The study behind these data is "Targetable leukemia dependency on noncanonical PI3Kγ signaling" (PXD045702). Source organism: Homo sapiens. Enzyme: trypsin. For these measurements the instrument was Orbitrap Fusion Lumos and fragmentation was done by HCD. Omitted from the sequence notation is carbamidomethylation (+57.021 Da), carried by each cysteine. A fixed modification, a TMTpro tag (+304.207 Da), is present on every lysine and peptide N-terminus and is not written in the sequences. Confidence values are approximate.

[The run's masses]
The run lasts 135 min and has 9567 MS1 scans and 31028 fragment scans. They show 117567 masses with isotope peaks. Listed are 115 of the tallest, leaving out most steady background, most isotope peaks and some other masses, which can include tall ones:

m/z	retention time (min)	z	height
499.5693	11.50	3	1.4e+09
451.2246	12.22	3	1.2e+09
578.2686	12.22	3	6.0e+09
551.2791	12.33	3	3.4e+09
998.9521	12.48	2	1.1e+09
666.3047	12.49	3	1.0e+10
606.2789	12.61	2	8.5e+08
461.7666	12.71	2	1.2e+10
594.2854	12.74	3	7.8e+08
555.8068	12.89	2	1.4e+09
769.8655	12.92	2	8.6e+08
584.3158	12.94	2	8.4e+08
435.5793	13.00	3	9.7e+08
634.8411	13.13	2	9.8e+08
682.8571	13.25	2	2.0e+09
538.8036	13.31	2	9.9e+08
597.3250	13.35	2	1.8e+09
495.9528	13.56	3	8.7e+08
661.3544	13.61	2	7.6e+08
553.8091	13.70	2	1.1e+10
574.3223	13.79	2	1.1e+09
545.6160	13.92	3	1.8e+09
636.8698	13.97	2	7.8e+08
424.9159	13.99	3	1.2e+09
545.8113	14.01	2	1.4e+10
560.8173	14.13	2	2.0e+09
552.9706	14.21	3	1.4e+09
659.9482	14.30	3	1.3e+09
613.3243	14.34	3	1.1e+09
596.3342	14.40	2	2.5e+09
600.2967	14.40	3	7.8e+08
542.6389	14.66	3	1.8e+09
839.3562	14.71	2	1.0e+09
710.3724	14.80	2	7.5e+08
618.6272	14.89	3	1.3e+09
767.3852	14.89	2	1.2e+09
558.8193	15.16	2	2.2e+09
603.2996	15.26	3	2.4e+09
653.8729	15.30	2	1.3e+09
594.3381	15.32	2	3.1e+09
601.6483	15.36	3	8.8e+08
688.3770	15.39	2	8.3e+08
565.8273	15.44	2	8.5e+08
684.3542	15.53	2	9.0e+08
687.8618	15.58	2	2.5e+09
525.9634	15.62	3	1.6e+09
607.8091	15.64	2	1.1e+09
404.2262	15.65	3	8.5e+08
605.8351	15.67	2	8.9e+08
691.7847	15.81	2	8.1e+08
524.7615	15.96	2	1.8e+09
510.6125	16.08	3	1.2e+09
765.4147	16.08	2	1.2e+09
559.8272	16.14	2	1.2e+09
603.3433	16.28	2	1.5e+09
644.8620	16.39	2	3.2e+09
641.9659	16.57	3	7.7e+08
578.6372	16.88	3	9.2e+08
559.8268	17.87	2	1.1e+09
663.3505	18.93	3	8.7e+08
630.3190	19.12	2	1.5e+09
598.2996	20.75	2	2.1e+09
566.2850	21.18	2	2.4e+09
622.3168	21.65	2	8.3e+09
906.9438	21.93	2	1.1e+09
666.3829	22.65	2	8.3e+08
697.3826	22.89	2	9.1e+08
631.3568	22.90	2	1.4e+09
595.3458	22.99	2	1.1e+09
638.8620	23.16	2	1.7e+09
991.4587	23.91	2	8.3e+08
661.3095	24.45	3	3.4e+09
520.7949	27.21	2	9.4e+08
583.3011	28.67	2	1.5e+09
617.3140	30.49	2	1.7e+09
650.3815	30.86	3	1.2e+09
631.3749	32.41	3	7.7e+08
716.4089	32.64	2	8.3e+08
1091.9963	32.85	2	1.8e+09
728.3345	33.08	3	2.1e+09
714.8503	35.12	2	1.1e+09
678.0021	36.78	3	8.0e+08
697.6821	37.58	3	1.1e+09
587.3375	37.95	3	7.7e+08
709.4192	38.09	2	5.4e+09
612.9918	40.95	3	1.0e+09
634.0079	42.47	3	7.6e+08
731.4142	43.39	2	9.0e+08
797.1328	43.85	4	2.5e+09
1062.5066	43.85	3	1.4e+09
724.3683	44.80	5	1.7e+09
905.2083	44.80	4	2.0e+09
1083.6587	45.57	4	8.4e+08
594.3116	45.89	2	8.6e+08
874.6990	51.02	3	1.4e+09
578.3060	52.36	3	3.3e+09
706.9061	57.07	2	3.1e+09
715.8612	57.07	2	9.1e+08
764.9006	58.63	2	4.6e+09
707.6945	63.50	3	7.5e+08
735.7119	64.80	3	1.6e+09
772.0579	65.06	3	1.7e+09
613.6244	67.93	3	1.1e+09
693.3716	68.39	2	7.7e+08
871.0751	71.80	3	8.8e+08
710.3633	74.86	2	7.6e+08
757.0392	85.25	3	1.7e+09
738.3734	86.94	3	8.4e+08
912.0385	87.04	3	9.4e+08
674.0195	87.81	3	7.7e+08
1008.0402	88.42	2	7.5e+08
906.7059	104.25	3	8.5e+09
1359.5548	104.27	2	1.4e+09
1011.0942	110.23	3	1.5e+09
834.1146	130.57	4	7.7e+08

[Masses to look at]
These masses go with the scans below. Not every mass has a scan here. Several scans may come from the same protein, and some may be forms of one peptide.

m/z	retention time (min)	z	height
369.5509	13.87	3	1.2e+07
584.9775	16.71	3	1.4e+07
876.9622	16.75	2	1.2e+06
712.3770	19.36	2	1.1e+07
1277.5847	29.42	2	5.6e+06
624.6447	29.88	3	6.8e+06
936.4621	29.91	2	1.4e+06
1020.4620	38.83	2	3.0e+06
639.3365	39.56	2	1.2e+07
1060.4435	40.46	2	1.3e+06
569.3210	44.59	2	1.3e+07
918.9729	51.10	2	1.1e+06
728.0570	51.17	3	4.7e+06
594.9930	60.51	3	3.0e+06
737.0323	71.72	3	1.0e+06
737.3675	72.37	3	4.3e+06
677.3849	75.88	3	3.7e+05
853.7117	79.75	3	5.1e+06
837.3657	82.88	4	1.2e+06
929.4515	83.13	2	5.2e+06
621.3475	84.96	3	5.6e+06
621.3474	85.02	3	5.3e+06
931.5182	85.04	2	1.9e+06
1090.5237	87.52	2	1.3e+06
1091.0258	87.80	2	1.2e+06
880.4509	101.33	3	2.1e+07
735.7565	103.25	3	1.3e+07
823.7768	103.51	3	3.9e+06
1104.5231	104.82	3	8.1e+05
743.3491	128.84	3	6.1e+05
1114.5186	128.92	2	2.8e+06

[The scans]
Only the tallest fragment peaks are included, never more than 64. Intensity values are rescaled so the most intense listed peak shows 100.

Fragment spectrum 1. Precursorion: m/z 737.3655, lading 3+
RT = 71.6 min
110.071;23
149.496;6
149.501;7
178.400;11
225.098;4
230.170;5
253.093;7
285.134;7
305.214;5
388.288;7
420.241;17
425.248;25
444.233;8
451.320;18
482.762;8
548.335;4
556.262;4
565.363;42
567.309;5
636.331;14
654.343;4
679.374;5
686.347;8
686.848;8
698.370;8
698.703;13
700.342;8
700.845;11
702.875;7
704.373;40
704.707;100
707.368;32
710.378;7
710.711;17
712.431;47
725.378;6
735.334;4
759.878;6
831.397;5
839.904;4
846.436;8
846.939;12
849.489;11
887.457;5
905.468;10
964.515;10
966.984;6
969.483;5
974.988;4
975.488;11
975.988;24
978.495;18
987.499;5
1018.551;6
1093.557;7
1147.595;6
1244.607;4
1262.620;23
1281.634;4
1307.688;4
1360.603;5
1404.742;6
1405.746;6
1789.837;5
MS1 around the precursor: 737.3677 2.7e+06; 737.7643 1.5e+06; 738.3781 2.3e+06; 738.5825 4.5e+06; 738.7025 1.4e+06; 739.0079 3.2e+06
Matches:
  DFS(+79.97)APTLEDHFNK picked at isotope +1 (good)
From: Microfibrillar-associated protein 1 (MFAP1, P55081)
What each peak is:
- prec-H3PO4+++ isotope, 704.71
- y3, 712.43
- y2, 565.36
- prec-H3PO4+++, 704.37
- b4-H3PO4, 707.37
- y4++, 425.25
- b9-H3PO4, 1262.62
- imm. H, 110.07
- y1, 451.32
- b1, 420.24
- b3-H3PO4, 636.33
- y12-H3PO4++ isotope, 846.94
- y4, 849.49
- b10-H3PO4++ isotope, 700.85
- b6-H3PO4, 905.47
- y5, 964.52
- b10-H3PO4++, 700.34
- y5++, 482.76
- y12-H3PO4++, 846.44
- y9++, 702.88
- int. DH, 253.09
- y6, 1093.56
- int. HF, 285.13
- b8-H3PO4, 1147.60
- y9 isotope, 1405.75
- y9, 1404.74
- b7-H3PO4, 1018.55
- cleaved tag, 305.21
- b2, 567.31
- b9, 1360.60
- y12, 1789.84
- y8++, 654.34
- int. DH-CO, 225.10
- y8, 1307.69
- y2-NH3, 548.34
- int. PTLED, 556.26

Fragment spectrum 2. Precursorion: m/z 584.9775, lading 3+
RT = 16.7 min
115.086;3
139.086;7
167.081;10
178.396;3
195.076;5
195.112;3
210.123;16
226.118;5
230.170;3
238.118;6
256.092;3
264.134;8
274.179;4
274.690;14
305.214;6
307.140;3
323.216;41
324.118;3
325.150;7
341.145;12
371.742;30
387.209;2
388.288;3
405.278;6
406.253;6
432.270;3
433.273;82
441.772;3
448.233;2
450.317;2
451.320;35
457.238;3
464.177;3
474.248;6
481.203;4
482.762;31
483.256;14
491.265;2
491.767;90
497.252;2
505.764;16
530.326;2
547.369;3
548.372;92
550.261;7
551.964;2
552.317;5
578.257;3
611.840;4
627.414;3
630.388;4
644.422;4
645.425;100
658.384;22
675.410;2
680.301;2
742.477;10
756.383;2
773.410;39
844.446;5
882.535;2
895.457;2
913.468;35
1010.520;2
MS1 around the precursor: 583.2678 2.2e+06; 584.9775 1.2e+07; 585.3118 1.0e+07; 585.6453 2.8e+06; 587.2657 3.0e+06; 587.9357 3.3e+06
Matches:
  QPQDAS(+79.97)PPPK (firm)
From: Dynamin-binding protein (DNMBP, Q6XZF7)
What each peak is:
- y3, 645.43
- y2, 548.37
- b1, 433.27
- y3++, 323.22
- b4, 773.41
- b6-H3PO4, 913.47
- y1, 451.32
- y4++, 371.74
- b3, 658.38
- y2++, 274.69
- int. PQD, 341.15
- y4, 742.48
- cleaved tag, 305.21
- a1, 405.28
- y5-H3PO4++, 406.25
- prec-H3PO4+++, 552.32
- int. PQ, 226.12
- b5, 844.45
- y9-H3PO4++, 611.84
- a3, 630.39
- y6-H3PO4++, 441.77
- y3-H2O, 627.41
- int. PP, 195.11
- b4-NH3, 756.38
- b7-H3PO4, 1010.52
- b2, 530.33
- y6-H3PO4, 882.54

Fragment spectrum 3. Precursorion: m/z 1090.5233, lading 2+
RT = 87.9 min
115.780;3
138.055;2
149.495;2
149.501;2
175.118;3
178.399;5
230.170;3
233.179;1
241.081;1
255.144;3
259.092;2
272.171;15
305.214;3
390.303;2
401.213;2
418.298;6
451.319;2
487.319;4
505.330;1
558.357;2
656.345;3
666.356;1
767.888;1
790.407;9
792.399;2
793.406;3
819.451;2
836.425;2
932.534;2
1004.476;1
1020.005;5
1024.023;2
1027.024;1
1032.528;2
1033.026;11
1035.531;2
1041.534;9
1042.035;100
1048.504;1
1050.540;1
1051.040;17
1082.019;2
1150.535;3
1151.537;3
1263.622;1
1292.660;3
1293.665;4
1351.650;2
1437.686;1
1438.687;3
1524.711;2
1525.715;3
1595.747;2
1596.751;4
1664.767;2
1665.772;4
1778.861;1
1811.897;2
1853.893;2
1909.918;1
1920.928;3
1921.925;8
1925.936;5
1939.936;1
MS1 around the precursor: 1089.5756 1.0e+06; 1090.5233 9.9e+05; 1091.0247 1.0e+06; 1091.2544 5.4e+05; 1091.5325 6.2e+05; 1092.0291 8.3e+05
Matches:
  LS(+79.97)ASSSISSADLFEEPR (firm)
From: ADP-ribosylation factor GTPase-activating protein 3 (ARFGAP3, Q9NP61)
What each peak is:
- y2, 272.17
- y6, 790.41
- prec-H3PO4++, 1041.53
- b1, 418.30
- b2-H3PO4, 487.32
- b11-H3PO4 isotope, 1293.67
- cleaved tag, 305.21
- y14 isotope, 1525.72
- y10 isotope, 1151.54
- y10, 1150.54
- y1, 175.12
- b11-H3PO4, 1292.66
- y2-NH3, 255.14
- b7-H3PO4, 932.53
- prec-NH3++, 1082.02
- b3-H3PO4, 558.36
- a1, 390.30
- b6-H3PO4, 819.45
- y3, 401.21
- y14, 1524.71
- y16-H3PO4, 1664.77
- y15, 1595.75
- y11, 1263.62
- y13, 1437.69

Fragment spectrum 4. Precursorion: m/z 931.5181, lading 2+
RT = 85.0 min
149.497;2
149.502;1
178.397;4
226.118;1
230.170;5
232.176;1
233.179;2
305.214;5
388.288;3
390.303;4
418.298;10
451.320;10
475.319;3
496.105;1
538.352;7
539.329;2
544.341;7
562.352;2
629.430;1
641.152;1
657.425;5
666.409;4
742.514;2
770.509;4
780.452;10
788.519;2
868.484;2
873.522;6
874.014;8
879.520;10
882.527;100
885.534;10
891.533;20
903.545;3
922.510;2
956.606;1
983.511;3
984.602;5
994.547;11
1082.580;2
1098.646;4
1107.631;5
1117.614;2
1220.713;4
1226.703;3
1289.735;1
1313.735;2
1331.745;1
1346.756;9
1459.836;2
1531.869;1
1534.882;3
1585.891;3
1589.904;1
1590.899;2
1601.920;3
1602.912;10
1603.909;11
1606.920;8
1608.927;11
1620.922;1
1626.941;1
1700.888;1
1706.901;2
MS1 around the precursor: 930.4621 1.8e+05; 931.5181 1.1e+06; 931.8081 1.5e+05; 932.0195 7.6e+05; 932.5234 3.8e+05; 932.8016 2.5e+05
Matches:
  IGS(+79.97)LIDVNQSK (firm)
From: Protein mago nashi homolog 2 (MAGOHB, Q96A72) (or a close relative)
What each peak is:
- prec-H3PO4++, 882.53
- y6, 994.55
- b1, 418.30
- b6-H3PO4, 885.53
- y4, 780.45
- y5, 879.52
- y1, 451.32
- y10-H3PO4, 1346.76
- y2, 538.35
- b3-H3PO4, 544.34
- b4-H3PO4, 657.43
- y7, 1107.63
- b7-H3PO4, 984.60
- cleaved tag, 305.21
- a1, 390.30
- y3, 666.41
- b8-H3PO4, 1098.65
- y8, 1220.71
- b5-H3PO4, 770.51
- b9-H3PO4, 1226.70
- b2, 475.32
- b6, 983.51
- prec-H2O++, 922.51
- b10-H3PO4, 1313.74
- b7, 1082.58
- b5, 868.48
- y9-H3PO4, 1289.74

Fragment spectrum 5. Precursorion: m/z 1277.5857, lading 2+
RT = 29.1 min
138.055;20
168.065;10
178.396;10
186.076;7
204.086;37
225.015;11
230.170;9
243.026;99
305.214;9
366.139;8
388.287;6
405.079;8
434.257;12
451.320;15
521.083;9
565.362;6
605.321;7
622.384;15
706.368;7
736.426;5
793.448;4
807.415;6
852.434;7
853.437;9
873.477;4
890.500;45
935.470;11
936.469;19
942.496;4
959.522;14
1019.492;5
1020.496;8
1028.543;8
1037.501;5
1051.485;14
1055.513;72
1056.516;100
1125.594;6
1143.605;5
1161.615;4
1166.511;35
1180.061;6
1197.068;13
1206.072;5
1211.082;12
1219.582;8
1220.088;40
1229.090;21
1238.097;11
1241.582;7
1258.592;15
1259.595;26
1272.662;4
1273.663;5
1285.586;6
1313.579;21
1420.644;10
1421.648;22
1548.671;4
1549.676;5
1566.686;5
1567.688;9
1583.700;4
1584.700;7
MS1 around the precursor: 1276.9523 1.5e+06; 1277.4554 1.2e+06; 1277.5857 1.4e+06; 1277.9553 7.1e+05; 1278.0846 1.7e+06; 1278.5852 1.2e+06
Matches:
  EGNTTEDDFPSS(+79.97)PGNGNK (good)
From: Pre-mRNA-splicing regulator WTAP (WTAP, Q15007)
What each peak is:
- y6, 890.50
- b8, 1166.51
- b9, 1313.58
- y3, 622.38
- y1, 451.32
- y7-H3PO4, 959.52
- b7, 1051.49
- b1, 434.26
- cleaved tag, 305.21
- b12-H3PO4 isotope, 1567.69
- b3, 605.32
- b4, 706.37
- y9, 1241.58
- a9, 1285.59
- b5, 807.42
- y2, 565.36
- b12-H3PO4, 1566.69
- y4, 736.43
- y9-H3PO4, 1143.61
- y5, 793.45
- y6-NH3, 873.48

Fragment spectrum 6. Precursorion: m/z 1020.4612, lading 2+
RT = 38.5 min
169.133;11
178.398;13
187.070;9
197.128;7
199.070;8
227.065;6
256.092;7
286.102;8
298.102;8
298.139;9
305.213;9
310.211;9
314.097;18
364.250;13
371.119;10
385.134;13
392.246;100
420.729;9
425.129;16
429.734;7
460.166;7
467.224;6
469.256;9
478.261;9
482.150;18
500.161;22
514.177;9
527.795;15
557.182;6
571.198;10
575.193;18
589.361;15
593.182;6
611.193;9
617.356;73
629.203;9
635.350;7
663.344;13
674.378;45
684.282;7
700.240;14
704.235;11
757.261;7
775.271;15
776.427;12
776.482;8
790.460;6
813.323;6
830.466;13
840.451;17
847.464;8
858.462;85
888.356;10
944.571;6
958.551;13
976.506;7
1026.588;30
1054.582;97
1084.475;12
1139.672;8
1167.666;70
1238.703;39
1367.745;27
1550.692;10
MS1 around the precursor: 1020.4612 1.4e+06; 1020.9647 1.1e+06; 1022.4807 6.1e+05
Matches:
  SPQGPSPVLAEDS(+79.97)EGEG (firm)
From: Cell cycle checkpoint control protein RAD9A (RAD9A, Q99638)
What each peak is:
- b1, 392.25
- b8, 1054.58
- b6, 858.46
- b3, 617.36
- b9, 1167.67
- b4, 674.38
- b10, 1238.70
- a8, 1026.59
- b11, 1367.75
- y6-H3PO4, 575.19
- b6-H2O, 840.45
- a3, 589.36
- y8-H3PO4, 775.27
- a1, 364.25
- a6, 830.47
- y11-H3PO4, 1084.48
- y7-H3PO4, 704.24
- int. PV-CO, 169.13
- y16-H3PO4, 1550.69
- y9-H3PO4, 888.36
- int. PVL, 310.21
- y2-H2O, 187.07
- cleaved tag, 305.21
- a9, 1139.67
- int. PV, 197.13
- y5-H3PO4, 460.17
- int. PQGPS, 467.22

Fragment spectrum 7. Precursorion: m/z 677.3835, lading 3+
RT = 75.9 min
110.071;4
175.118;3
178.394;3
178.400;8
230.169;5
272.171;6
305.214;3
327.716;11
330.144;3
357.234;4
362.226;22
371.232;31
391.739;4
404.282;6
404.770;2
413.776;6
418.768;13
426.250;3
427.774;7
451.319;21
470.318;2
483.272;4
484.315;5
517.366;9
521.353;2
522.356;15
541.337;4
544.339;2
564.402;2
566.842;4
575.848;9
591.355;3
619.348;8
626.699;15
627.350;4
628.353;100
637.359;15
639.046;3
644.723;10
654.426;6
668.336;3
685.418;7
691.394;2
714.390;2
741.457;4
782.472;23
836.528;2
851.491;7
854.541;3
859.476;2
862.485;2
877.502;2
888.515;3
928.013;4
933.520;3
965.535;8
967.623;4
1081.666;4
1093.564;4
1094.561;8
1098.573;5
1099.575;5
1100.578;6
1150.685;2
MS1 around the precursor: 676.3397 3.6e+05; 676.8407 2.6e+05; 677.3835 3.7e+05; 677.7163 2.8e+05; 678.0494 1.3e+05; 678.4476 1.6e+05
Matches:
  VIHSILNS(+79.97)PYAK (firm)
From: Tubulin gamma-2 chain (TUBG2, Q9NRH3) (or a close relative)
What each peak is:
- b4++, 371.23
- y4, 782.47
- b4-H2O++, 362.23
- y1, 451.32
- y2, 522.36
- b5-H2O++, 418.77
- b3++, 327.72
- prec-H3PO4+++, 644.72
- b2, 517.37
- b8-H3PO4++, 575.85
- y6-H3PO4, 965.54
- y3, 685.42
- b5++, 427.77
- y5-H3PO4, 851.49
- b1, 404.28
- b3, 654.43
- b6++, 484.32
- b6, 967.62
- b7, 1081.67
- y4++, 391.74
- b7++, 541.34
- b4, 741.46
- imm. H, 110.07
- y6-H3PO4++, 483.27
- cleaved tag, 305.21
- y5-H3PO4++, 426.25
- b5, 854.54
- b5-H2O, 836.53
- b8-H3PO4, 1150.69

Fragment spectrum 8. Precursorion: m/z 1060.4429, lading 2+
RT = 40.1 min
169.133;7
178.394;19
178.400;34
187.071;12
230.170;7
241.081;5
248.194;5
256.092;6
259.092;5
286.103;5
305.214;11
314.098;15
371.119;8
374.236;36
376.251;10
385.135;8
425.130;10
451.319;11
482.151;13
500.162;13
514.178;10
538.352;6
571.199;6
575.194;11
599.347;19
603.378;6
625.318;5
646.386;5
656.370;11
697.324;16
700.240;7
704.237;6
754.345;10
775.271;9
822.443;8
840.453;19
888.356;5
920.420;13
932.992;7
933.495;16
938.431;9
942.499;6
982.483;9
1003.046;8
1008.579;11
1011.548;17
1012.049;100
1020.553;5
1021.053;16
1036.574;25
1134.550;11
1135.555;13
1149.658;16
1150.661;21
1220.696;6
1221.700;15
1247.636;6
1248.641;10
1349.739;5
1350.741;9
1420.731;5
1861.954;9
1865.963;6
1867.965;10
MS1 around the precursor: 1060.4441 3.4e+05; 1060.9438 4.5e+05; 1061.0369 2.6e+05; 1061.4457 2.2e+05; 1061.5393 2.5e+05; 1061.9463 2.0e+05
Against scan 6, the neutral mass is about 79.96 Da heavier. Moved by the same mass: scan 6's b3 to 697.32, b4 to 754.35, b6 to 938.43, b8 to 1134.55, b9 to 1247.64.
Matches:
  S(+79.97)PQGPSPVLAEDS(+79.97)EGEG (good)
From: Cell cycle checkpoint control protein RAD9A (RAD9A, Q99638)
What each peak is:
- b8-H3PO4, 1036.57
- b9-H3PO4 isotope, 1150.66
- b6-H3PO4, 840.45
- b3-H3PO4, 599.35
- b9-H3PO4, 1149.66
- b3, 697.32
- b6-H2O, 920.42
- b8 isotope, 1135.56
- y2-H2O, 187.07
- y6-H3PO4, 575.19
- cleaved tag, 305.21
- b8, 1134.55
- b4-H3PO4, 656.37
- b4, 754.35
- y8-H3PO4, 775.27
- b6, 938.43
- b9, 1247.64
- y7-H3PO4, 704.24
- b10-H3PO4, 1220.70
- b11-H3PO4, 1349.74
- int. PVLAED, 625.32
- y9-H3PO4, 888.36

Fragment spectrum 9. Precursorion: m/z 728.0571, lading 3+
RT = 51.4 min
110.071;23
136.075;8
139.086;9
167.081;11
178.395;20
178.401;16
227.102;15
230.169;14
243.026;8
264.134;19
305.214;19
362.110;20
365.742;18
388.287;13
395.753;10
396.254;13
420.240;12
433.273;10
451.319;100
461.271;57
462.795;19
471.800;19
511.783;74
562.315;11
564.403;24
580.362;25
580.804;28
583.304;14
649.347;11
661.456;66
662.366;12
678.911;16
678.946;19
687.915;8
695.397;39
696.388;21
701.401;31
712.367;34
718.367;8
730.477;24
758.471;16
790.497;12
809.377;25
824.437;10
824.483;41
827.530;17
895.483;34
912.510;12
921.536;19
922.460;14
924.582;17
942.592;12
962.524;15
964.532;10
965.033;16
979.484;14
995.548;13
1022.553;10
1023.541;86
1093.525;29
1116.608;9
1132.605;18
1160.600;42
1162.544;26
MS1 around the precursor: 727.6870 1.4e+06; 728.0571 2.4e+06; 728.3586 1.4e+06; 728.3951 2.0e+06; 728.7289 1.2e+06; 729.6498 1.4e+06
Matches:
  DYLQAQHPPS(+79.97)PIK (firm)
From: Protein Daple (CCDC88C, Q9P219)
What each peak is:
- y1, 451.32
- b6, 1023.54
- y6++, 511.78
- y3, 661.46
- b7, 1160.60
- prec-H3PO4+++, 695.40
- b10-H3PO4++, 712.37
- b5, 895.48
- b7++, 580.80
- y2, 564.40
- y4-H3PO4, 730.48
- imm. H, 110.07
- b3, 696.39
- int. PPS(+79.97), 362.11
- cleaved tag, 305.21
- y6-H3PO4++, 462.80
- y4-H3PO4++, 365.74
- a7, 1132.61
- y6-H3PO4, 924.58
- y5-H3PO4, 827.53
- b2, 583.30
- a6, 995.55
- b1, 420.24
- y6, 1022.55
- imm. Y, 136.08

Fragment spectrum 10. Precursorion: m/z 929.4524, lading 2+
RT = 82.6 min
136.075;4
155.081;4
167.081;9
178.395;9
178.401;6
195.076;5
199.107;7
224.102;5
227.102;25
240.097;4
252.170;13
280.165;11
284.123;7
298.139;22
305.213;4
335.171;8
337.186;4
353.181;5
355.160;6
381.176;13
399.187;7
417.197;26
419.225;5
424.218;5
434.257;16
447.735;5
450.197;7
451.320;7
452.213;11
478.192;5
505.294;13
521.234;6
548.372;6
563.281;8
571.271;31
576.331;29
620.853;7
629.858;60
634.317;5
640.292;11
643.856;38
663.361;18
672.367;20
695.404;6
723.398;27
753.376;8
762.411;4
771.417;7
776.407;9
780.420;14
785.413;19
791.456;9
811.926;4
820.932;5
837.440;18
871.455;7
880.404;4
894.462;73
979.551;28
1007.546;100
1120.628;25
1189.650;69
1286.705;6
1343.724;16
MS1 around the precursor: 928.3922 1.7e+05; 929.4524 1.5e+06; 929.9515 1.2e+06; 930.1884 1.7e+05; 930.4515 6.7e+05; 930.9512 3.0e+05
Matches:
  EAAFGGGLLS(+79.97)PGPEAT (firm)
From: Transcription factor RelB (RELB, Q01201)
What each peak is:
- b8, 1007.55
- b7, 894.46
- b10-H3PO4, 1189.65
- y6, 571.27
- b3, 576.33
- a8, 979.55
- b4, 723.40
- y4, 417.20
- b9, 1120.63
- int. PE, 227.10
- int. PEA, 298.14
- b6, 837.44
- b1, 434.26
- b12-H3PO4, 1343.72
- b5, 780.42
- b2, 505.29
- int. PGPE, 381.18
- y7-H3PO4, 640.29
- int. PGPEA, 452.21
- y8-H3PO4, 753.38
- y4-H2O, 399.19
- int. PE-CO, 199.11
- int. GPE, 284.12
- b11-H3PO4, 1286.71
- int. GPEA, 355.16
- a4, 695.40
- int. PG, 155.08
- b5-H2O, 762.41
- cleaved tag, 305.21

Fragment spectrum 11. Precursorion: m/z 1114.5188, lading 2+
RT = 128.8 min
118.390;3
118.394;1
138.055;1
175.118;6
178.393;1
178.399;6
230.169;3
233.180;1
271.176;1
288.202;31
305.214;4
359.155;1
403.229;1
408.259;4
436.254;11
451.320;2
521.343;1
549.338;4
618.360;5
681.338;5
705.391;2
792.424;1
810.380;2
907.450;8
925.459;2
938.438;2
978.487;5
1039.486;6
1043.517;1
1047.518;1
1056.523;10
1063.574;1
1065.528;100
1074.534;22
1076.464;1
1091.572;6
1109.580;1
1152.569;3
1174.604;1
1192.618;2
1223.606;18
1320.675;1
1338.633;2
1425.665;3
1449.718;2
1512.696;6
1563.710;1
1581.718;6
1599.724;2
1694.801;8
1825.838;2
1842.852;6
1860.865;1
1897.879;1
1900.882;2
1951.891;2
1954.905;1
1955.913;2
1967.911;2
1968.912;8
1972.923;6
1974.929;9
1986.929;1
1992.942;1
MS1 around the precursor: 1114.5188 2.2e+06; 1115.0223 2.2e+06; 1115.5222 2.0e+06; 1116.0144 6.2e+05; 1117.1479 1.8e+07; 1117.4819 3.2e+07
Matches:
  MLS(+79.97)SSDAITQEFMDLR (firm)
From: Microtubule-actin cross-linking factor 1, isoforms 1/2/3/4/5 (MACF1, Q9UPN3)
What each peak is:
- prec-H3PO4++, 1065.53
- y2, 288.20
- y10, 1223.61
- b1, 436.25
- b6-H3PO4, 907.45
- y15-H3PO4, 1694.80
- b8-H3PO4, 1091.57
- y8, 1039.49
- y13, 1512.70
- b14-H3PO4, 1842.85
- y14-H3PO4, 1581.72
- y1, 175.12
- y5, 681.34
- b3-H3PO4, 618.36
- b7-H3PO4, 978.49
- b2, 549.34
- a1, 408.26
- cleaved tag, 305.21
- y12, 1425.67
- y9, 1152.57
- b11-H3PO4, 1449.72
- b9-H3PO4, 1192.62
- y11, 1338.63
- y7, 938.44
- b4-H3PO4, 705.39
- y6, 810.38
- y2-NH3, 271.18
- y3, 403.23
- b10-H3PO4, 1320.68
- b7, 1076.46
- a2, 521.34
- b5-H3PO4, 792.42
- int. TQE, 359.16

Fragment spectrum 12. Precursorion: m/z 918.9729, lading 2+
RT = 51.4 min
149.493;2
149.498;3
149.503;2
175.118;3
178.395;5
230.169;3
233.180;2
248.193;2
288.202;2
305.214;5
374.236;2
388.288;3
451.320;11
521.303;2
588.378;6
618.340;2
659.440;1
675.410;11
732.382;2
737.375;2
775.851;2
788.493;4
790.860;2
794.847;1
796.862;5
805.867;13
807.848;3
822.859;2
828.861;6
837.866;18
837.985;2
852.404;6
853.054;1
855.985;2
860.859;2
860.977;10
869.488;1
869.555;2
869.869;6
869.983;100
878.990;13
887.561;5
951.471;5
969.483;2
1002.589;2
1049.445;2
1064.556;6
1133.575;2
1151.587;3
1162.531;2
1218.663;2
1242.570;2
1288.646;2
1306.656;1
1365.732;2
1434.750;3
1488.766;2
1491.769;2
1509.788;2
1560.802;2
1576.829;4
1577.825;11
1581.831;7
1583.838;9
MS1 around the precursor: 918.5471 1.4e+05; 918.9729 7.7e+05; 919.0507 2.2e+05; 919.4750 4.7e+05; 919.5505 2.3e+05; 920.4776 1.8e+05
Matches:
  S(+79.97)FSEDVISHK (firm)
From: Microtubule-actin cross-linking factor 1, isoforms 1/2/3/4/5 (MACF1, Q9UPN3) (or a close relative)
What each peak is:
- prec-H3PO4++, 869.98
- y1, 451.32
- y3, 675.41
- b5-H3PO4, 852.40
- y2, 588.38
- b7-H3PO4, 1064.56
- cleaved tag, 305.21
- b6-H3PO4, 951.47
- y5, 887.56
- y4, 788.49
- b8-H3PO4, 1151.59
- y9, 1365.73
- b9-H3PO4, 1288.65
- y6, 1002.59
- y8, 1218.66
- b2-H3PO4, 521.30
- b6, 1049.45
- y5-H2O, 869.56
- b4-H3PO4, 737.38
- b7, 1162.53

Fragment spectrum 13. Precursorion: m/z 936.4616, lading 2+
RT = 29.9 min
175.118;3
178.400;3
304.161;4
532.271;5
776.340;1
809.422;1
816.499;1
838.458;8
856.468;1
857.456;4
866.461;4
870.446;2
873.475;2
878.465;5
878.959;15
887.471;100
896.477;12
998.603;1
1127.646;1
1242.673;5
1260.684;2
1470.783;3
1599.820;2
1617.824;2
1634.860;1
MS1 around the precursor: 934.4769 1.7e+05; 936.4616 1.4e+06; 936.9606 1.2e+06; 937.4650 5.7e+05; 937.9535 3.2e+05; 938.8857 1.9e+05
Matches:
  LQNRIS(+79.97)EDVEER (firm)
From: Microfibrillar-associated protein 1 (MFAP1, P55081)
What each peak is:
- prec-H3PO4++, 887.47
- b8-H3PO4, 1242.67
- y4, 532.27
- y2, 304.16
- y1, 175.12
- b10-H3PO4, 1470.78
- b11-H3PO4, 1599.82
- b6-H3PO4, 998.60
- b7-H3PO4, 1127.65
- y6, 776.34
- b4, 816.50

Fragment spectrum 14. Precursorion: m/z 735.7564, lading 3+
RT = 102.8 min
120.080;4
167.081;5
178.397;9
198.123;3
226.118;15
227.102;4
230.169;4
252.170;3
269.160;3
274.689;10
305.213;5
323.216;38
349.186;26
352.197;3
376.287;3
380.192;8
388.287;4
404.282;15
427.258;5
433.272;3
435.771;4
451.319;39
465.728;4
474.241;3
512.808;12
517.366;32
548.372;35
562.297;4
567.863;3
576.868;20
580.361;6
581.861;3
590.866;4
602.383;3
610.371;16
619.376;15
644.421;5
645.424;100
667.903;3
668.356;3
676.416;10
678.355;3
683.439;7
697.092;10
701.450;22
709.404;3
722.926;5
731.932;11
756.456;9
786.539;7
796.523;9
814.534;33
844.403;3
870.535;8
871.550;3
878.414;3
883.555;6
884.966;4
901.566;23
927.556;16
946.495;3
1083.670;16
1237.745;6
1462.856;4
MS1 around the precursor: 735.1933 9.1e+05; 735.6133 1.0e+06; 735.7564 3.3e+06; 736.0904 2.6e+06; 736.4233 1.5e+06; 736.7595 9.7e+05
Matches:
  VLPSISLS(+79.97)PGPQPPK (firm)
From: Cell cycle checkpoint control protein RAD9A (RAD9A, Q99638)
What each peak is:
- y3, 645.42
- y1, 451.32
- y3++, 323.22
- y2, 548.37
- b5, 814.53
- b2, 517.37
- b6, 901.57
- b4, 701.45
- b8-H3PO4, 1083.67
- y6, 927.56
- b1, 404.28
- int. PQ, 226.12
- y7++, 512.81
- y2++, 274.69
- b5-H2O, 796.52
- y4-NH3, 756.46
- int. PGPQ, 380.19
- y5, 870.54
- a5, 786.54
- b4-H2O, 683.44
- b6-H2O, 883.56
- b10-H3PO4, 1237.75
- cleaved tag, 305.21
- y5-NH3++, 427.26
- y5++, 435.77
- b12-H3PO4, 1462.86
- int. PQ-CO, 198.12
- a1, 376.29

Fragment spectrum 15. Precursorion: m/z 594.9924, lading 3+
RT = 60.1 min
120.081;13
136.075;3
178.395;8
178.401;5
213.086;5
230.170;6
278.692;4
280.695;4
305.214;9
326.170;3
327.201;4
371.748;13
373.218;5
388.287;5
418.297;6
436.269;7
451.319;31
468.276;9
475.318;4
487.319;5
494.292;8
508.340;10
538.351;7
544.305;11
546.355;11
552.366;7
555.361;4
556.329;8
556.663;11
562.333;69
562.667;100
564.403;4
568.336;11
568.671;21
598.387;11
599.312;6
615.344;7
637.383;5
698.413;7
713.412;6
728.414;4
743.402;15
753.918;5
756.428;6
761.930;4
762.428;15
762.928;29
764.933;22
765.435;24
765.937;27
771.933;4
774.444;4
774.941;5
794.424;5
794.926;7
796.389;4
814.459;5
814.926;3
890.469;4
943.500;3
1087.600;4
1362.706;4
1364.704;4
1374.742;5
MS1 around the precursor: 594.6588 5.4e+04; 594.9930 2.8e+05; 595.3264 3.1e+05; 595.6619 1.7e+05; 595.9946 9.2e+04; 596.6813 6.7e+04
Matches:
  VRLS(+79.97)ETDFK (firm)
From: Pre-mRNA-splicing regulator WTAP (WTAP, Q15007)
What each peak is:
- prec-H3PO4+++ isotope, 562.67
- prec-H3PO4+++, 562.33
- y1, 451.32
- imm. F, 120.08
- b4-H3PO4++, 371.75
- y2, 598.39
- b7-H3PO4++, 544.31
- cleaved tag, 305.21
- b5-H3PO4++, 436.27
- y3, 713.41
- y4, 814.46
- b7-H3PO4, 1087.60
- b2++, 280.70
- y5, 943.50

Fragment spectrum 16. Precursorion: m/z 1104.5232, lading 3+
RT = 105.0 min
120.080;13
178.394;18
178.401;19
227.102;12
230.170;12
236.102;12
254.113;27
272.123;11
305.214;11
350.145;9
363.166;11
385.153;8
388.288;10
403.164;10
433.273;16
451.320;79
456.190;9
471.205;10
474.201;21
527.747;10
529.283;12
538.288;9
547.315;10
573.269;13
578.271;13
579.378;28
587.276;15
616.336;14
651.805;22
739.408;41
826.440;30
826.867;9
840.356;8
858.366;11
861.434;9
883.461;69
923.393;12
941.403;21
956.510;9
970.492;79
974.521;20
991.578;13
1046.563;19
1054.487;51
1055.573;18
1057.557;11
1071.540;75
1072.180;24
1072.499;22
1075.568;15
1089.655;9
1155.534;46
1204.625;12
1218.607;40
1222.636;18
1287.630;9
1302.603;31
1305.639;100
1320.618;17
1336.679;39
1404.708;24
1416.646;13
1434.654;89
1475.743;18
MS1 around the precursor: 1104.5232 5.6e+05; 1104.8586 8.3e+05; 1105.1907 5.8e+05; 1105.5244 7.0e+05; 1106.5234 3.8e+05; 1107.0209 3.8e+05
Matches:
  QNS(+79.97)GSTLTFNPSSMAVSFTSGSCQK (good)
From: Dynamin-binding protein (DNMBP, Q6XZF7)
What each peak is:
- y9, 1305.64
- b10, 1434.65
- y6, 970.49
- y1, 451.32
- y7, 1071.54
- y5, 883.46
- b7-H2O, 1054.49
- b8-H2O, 1155.53
- y3, 739.41
- y8, 1218.61
- b10-H3PO4, 1336.68
- b9-H2O, 1302.60
- y4, 826.44
- y2, 579.38
- int. PSS-H2O, 254.11
- y10, 1404.71
- b7, 1072.50
- int. PSSMA, 474.20
- b6-H2O, 941.40
- b7-H3PO4, 974.52
- y11, 1475.74
- b9-H3PO4, 1222.64
- b9, 1320.62
- b1, 433.27
- b8-H3PO4, 1075.57
- b3-H3PO4, 616.34
- imm. F, 120.08
- int. PSSMAV, 573.27
- b10-H2O, 1416.65
- int. PSS, 272.12
- cleaved tag, 305.21
- b5, 858.37
- int. TFN, 363.17
- int. PSSM, 403.16
- b2, 547.32
- y9-H2O, 1287.63
- b6-H3PO4, 861.43
- b5-H2O, 840.36

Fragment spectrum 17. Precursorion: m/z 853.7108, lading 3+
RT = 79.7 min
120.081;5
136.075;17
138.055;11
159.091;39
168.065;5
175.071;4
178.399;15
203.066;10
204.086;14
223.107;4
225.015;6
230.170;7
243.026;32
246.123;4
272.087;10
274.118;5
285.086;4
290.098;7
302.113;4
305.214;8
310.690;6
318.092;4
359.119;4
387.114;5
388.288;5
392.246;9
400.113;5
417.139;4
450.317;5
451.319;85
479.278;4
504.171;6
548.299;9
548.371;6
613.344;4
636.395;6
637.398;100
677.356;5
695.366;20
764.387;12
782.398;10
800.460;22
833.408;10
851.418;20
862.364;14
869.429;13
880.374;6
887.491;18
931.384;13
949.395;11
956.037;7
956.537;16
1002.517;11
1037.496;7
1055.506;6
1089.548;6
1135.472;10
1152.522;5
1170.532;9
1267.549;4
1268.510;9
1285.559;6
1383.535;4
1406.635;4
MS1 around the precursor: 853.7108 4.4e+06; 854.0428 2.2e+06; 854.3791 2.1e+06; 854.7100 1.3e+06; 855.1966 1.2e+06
Matches:
  SSS(+79.97)FSSWDDSSDSYWK (good)
From: ADP-ribosylation factor GTPase-activating protein 3 (ARFGAP3, Q9NP61)
What each peak is:
- y2, 637.40
- y1, 451.32
- imm. W, 159.09
- y3, 800.46
- b4-H3PO4, 695.37
- y4, 887.49
- imm. Y, 136.08
- b5-H2O, 862.36
- b6-H3PO4, 869.43
- b6-H2O, 949.40
- y5, 1002.52
- b5-H3PO4, 782.40
- int. DSS-H2O, 272.09
- int. DS, 203.07
- b7-H2O, 1135.47
- b1, 392.25
- b8-H3PO4, 1170.53
- b3-H3PO4, 548.30
- b8, 1268.51
- cleaved tag, 305.21
- int. DSS, 290.10
- y6, 1089.55
- y2-NH3++, 310.69
- b9-H3PO4, 1285.56
- b7-H3PO4, 1055.51
- int. SWDD, 504.17
- b5, 880.37
- imm. F, 120.08
- int. SW, 274.12
- int. WDD, 417.14
- b9, 1383.54
- int. SW-CO, 246.12
- int. DDS, 318.09
- y9, 1406.64
- int. SS, 175.07
- int. WD, 302.11
- b2, 479.28

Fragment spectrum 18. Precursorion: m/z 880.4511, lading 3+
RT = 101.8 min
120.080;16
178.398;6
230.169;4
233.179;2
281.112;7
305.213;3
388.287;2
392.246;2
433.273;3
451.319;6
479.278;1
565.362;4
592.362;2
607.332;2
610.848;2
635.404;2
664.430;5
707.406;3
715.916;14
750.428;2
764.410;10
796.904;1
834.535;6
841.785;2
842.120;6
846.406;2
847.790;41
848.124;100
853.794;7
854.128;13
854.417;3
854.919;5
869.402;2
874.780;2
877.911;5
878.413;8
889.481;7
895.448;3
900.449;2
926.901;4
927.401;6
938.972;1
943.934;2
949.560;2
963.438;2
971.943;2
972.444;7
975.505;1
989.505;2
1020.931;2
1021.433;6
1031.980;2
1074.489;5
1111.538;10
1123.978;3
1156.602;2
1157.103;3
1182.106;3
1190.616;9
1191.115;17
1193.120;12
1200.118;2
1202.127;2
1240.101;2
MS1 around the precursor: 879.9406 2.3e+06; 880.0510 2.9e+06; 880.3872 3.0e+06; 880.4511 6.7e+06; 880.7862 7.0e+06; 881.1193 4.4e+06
Matches:
  SSLGDMFS(+79.97)PIRDDAVVNK (firm)
From: Protein NEDD1 (NEDD1, Q8NHV4)
What each peak is:
- prec-H3PO4+++ isotope, 848.12
- prec-H3PO4+++, 847.79
- imm. F, 120.08
- y10++, 715.92
- b8-H3PO4, 1111.54
- b5, 764.41
- y13-H3PO4++, 889.48
- y5, 834.54
- y1, 451.32
- b13-H3PO4++ isotope, 854.92
- y3, 664.43
- y2, 565.36
- cleaved tag, 305.21
- b13-H3PO4++, 854.42
- y10-NH3++, 707.41
- b6, 895.45
- b3, 592.36
- prec-NH3+++, 874.78
- b1, 392.25
- y6, 949.56
- y8++, 610.85
- y11-H3PO4++, 750.43
- y15-H3PO4++, 975.51
- b12-H3PO4++, 796.90
- b2, 479.28

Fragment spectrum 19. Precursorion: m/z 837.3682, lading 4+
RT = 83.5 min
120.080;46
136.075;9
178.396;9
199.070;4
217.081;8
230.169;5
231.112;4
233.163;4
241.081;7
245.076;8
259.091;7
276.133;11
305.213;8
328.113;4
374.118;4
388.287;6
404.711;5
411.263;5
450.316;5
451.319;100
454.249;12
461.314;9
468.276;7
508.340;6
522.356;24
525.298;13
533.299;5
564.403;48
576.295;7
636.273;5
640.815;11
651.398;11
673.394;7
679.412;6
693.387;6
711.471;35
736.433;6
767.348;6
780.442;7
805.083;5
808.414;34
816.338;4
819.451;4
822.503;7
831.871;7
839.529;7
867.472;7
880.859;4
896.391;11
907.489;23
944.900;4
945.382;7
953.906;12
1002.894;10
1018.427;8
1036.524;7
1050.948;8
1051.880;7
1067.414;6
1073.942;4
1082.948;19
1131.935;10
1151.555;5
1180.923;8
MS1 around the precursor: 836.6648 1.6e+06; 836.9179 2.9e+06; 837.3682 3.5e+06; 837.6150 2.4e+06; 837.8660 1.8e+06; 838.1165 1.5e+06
Matches:
  RPDYAPM(+15.99)ES(+79.97)S(+79.97)DEEDEEFQFIK (firm)
From: Microfibrillar-associated protein 1 (MFAP1, P55081)
What each peak is:
- y1, 451.32
- y2, 564.40
- imm. F, 120.08
- y3, 711.47
- b5, 907.49
- b5++, 454.25
- b8++, 640.82
- int. FQ, 276.13
- b16-H3PO4++, 1131.94
- b14-H3PO4++, 1002.89
- imm. Y, 136.08
- b1, 461.31
- cleaved tag, 305.21
- int. DE, 245.08
- b16++, 1180.92
- int. DE-CO, 217.08
- b3, 673.39
- b13-H3PO4++, 945.38
- b14++, 1051.88
- int. EE, 259.09
- y4-NH3, 822.50
- int. EE-H2O, 241.08
- y4, 839.53
- b7++, 576.30
- b15-H3PO4++, 1067.41
- b12-H3PO4++, 880.86
- b11-H3PO4++, 816.34
- int. DEE, 374.12

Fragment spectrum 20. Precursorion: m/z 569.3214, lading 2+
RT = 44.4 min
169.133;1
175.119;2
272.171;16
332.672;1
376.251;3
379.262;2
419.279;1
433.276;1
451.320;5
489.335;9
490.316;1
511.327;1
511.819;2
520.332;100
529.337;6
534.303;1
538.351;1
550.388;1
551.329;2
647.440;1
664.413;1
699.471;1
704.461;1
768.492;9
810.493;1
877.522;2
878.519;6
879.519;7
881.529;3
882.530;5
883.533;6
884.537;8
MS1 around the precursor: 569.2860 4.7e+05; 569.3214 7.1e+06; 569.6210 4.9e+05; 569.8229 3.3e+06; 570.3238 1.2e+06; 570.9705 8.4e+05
Matches:
  ALPLS(+79.97)PR (firm)
From: Cell division control protein 6 homolog (CDC6, Q99741)
What each peak is:
- prec-H3PO4++, 520.33
- y2, 272.17
- b2, 489.34
- b5-H3PO4, 768.49
- b1, 376.25
- y5-H3PO4, 551.33
- y1, 175.12
- b4, 699.47
- y6-H3PO4, 664.41

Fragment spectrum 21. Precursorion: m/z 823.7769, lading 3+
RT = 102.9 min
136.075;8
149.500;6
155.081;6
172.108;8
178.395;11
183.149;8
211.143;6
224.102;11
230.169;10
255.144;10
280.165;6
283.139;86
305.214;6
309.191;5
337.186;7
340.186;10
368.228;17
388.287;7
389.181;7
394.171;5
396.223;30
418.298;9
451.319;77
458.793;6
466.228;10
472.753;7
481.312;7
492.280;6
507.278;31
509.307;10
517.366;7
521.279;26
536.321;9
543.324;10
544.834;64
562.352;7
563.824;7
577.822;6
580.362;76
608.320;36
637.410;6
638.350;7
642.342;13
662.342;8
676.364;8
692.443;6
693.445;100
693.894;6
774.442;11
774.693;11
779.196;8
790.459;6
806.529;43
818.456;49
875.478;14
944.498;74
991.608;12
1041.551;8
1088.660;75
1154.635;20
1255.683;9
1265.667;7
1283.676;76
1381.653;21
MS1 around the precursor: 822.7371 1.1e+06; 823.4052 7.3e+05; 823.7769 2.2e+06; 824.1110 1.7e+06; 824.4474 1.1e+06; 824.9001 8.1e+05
Matches: no reliable match

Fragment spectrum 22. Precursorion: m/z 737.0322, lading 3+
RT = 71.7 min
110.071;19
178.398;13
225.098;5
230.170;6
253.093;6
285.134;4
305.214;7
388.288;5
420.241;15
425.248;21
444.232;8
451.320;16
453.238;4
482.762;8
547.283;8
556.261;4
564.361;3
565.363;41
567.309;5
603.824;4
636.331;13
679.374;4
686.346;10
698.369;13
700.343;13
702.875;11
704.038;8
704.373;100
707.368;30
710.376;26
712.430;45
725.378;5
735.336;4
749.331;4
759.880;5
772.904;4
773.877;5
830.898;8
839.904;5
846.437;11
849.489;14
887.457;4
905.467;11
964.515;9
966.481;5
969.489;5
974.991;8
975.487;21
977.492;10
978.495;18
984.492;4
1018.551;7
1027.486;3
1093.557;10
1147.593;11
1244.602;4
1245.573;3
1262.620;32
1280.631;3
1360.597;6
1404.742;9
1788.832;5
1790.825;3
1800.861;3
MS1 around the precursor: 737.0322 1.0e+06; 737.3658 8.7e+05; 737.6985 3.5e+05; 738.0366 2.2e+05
Matches:
  DFS(+79.97)APTLEDHFNK (firm)
From: Microfibrillar-associated protein 1 (MFAP1, P55081)
What each peak is:
- prec-H3PO4+++, 704.37
- y3, 712.43
- y2, 565.36
- b9-H3PO4, 1262.62
- b4-H3PO4, 707.37
- y4++, 425.25
- imm. H, 110.07
- y1, 451.32
- b1, 420.24
- y4, 849.49
- b10-H3PO4++, 700.34
- b3-H3PO4, 636.33
- y9++, 702.88
- b8-H3PO4, 1147.59
- y12-H3PO4++, 846.44
- b6-H3PO4, 905.47
- y6, 1093.56
- y9, 1404.74
- y5, 964.52
- y5++, 482.76
- b12-H3PO4++, 830.90
- y6++, 547.28
- cleaved tag, 305.21
- b7-H3PO4, 1018.55
- b9, 1360.60
- int. DH, 253.09
- b11-H3PO4++, 773.88
- b2, 567.31
- int. DH-CO, 225.10
- b10++, 749.33
- int. HF, 285.13
- y7++, 603.82
- y11-H3PO4++, 772.90
- int. PTLED, 556.26
- b8, 1245.57

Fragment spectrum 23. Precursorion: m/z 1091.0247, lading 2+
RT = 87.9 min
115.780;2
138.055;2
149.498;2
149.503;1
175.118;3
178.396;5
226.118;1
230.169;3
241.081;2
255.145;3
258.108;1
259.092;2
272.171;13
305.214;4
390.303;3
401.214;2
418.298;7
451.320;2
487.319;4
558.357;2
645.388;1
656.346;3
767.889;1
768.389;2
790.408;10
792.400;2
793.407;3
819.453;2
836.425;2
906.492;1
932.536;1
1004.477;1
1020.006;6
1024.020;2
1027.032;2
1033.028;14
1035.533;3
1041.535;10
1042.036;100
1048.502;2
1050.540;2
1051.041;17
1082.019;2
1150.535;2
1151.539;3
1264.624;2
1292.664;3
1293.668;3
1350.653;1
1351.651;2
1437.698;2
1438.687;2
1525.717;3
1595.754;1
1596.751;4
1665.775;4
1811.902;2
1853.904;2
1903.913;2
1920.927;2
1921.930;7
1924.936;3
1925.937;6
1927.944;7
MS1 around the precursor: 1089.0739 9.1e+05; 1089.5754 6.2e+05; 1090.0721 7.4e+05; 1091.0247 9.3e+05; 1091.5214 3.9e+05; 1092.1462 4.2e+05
Matches:
  LS(+79.97)ASSSISSADLFEEPR picked at isotope +1 (firm)
From: ADP-ribosylation factor GTPase-activating protein 3 (ARFGAP3, Q9NP61)
What each peak is:
- prec-H3PO4++ isotope, 1042.04
- y2, 272.17
- prec-H3PO4++, 1041.54
- y6, 790.41
- b1, 418.30
- b2-H3PO4, 487.32
- y15 isotope, 1596.75
- cleaved tag, 305.21
- y10 isotope, 1151.54
- a1, 390.30
- b11-H3PO4 isotope, 1293.67
- b11-H3PO4, 1292.66
- y2-NH3, 255.15
- y1, 175.12
- y10, 1150.54
- y3, 401.21
- prec-NH3++, 1082.02
- y12 isotope, 1351.65
- b3-H3PO4, 558.36
- b6-H3PO4, 819.45
- b7-H3PO4, 932.54
- b4-H3PO4, 645.39
- y15, 1595.75
- y12, 1350.65

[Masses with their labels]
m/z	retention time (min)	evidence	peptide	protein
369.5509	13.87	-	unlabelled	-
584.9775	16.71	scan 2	QPQDAS(+79.97)PPPK	DNMBP
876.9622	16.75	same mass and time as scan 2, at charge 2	QPQDAS(+79.97)PPPK	DNMBP
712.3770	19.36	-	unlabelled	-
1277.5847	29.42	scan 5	EGNTTEDDFPSS(+79.97)PGNGNK	WTAP
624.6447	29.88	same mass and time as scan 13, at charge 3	LQNRIS(+79.97)EDVEER	MFAP1
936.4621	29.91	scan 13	LQNRIS(+79.97)EDVEER	MFAP1
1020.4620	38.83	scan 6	SPQGPSPVLAEDS(+79.97)EGEG	RAD9A
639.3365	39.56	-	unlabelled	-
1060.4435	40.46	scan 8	S(+79.97)PQGPSPVLAEDS(+79.97)EGEG	RAD9A
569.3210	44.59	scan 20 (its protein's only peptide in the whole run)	ALPLS(+79.97)PR	CDC6 (rests on one peptide)
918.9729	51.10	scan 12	S(+79.97)FSEDVISHK	MACF1 (or a close relative)
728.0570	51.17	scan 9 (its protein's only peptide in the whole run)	DYLQAQHPPS(+79.97)PIK	CCDC88C (rests on one peptide)
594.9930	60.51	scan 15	VRLS(+79.97)ETDFK	WTAP
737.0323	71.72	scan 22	DFS(+79.97)APTLEDHFNK	MFAP1
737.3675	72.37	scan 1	DFS(+79.97)APTLEDHFNK picked at isotope +1	MFAP1
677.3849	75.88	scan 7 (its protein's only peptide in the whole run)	VIHSILNS(+79.97)PYAK	TUBG2 (or a close relative) (rests on one peptide)
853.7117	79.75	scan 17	SSS(+79.97)FSSWDDSSDSYWK	ARFGAP3
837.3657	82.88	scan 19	RPDYAPM(+15.99)ES(+79.97)S(+79.97)DEEDEEFQFIK	MFAP1
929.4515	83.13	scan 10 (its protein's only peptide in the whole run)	EAAFGGGLLS(+79.97)PGPEAT	RELB (rests on one peptide)
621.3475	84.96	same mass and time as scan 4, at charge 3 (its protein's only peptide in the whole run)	IGS(+79.97)LIDVNQSK	MAGOHB (or a close relative) (rests on one peptide)
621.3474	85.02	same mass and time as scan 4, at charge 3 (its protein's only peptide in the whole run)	IGS(+79.97)LIDVNQSK	MAGOHB (or a close relative) (rests on one peptide)
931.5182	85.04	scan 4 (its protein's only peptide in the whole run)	IGS(+79.97)LIDVNQSK	MAGOHB (or a close relative) (rests on one peptide)
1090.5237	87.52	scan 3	LS(+79.97)ASSSISSADLFEEPR	ARFGAP3
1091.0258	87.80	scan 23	LS(+79.97)ASSSISSADLFEEPR picked at isotope +1	ARFGAP3
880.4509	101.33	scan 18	SSLGDMFS(+79.97)PIRDDAVVNK	NEDD1
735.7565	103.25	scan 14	VLPSISLS(+79.97)PGPQPPK	RAD9A
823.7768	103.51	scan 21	unlabelled	-
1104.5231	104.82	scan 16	QNS(+79.97)GSTLTFNPSSMAVSFTSGSCQK	DNMBP
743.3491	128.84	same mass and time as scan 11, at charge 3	MLS(+79.97)SSDAITQEFMDLR	MACF1
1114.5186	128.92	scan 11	MLS(+79.97)SSDAITQEFMDLR	MACF1

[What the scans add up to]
- Scans 1, 13, 19 and 22: 3 peptides of Microfibrillar-associated protein 1 (MFAP1, P55081). These scans cover residues 44-64, 89-100 and 359-371 of its 439 residues.
- Scans 2 and 16: 2 peptides of Dynamin-binding protein (DNMBP, Q6XZF7). These scans cover residues 1377-1411 of its 1577 residues.
- Scans 3, 17 and 23: 2 peptides of ADP-ribosylation factor GTPase-activating protein 3 (ARFGAP3, Q9NP61). These scans cover residues 365-380 and 450-466 of its 516 residues.
- Scans 5 and 15: 2 peptides of Pre-mRNA-splicing regulator WTAP (WTAP, Q15007). These scans cover residues 11-19 and 295-312 of its 396 residues.
- Scans 6, 8 and 14: 2 peptides of Cell cycle checkpoint control protein RAD9A (RAD9A, Q99638). These scans cover residues 321-335 and 375-391 of its 391 residues.
- Scans 11 and 12: 2 peptides of Microtubule-actin cross-linking factor 1, isoforms 1/2/3/4/5 (MACF1, Q9UPN3). These scans cover residues 1374-1389 and 3927-3936 of its 7388 residues. 1 of the peptides could also come from a close relative.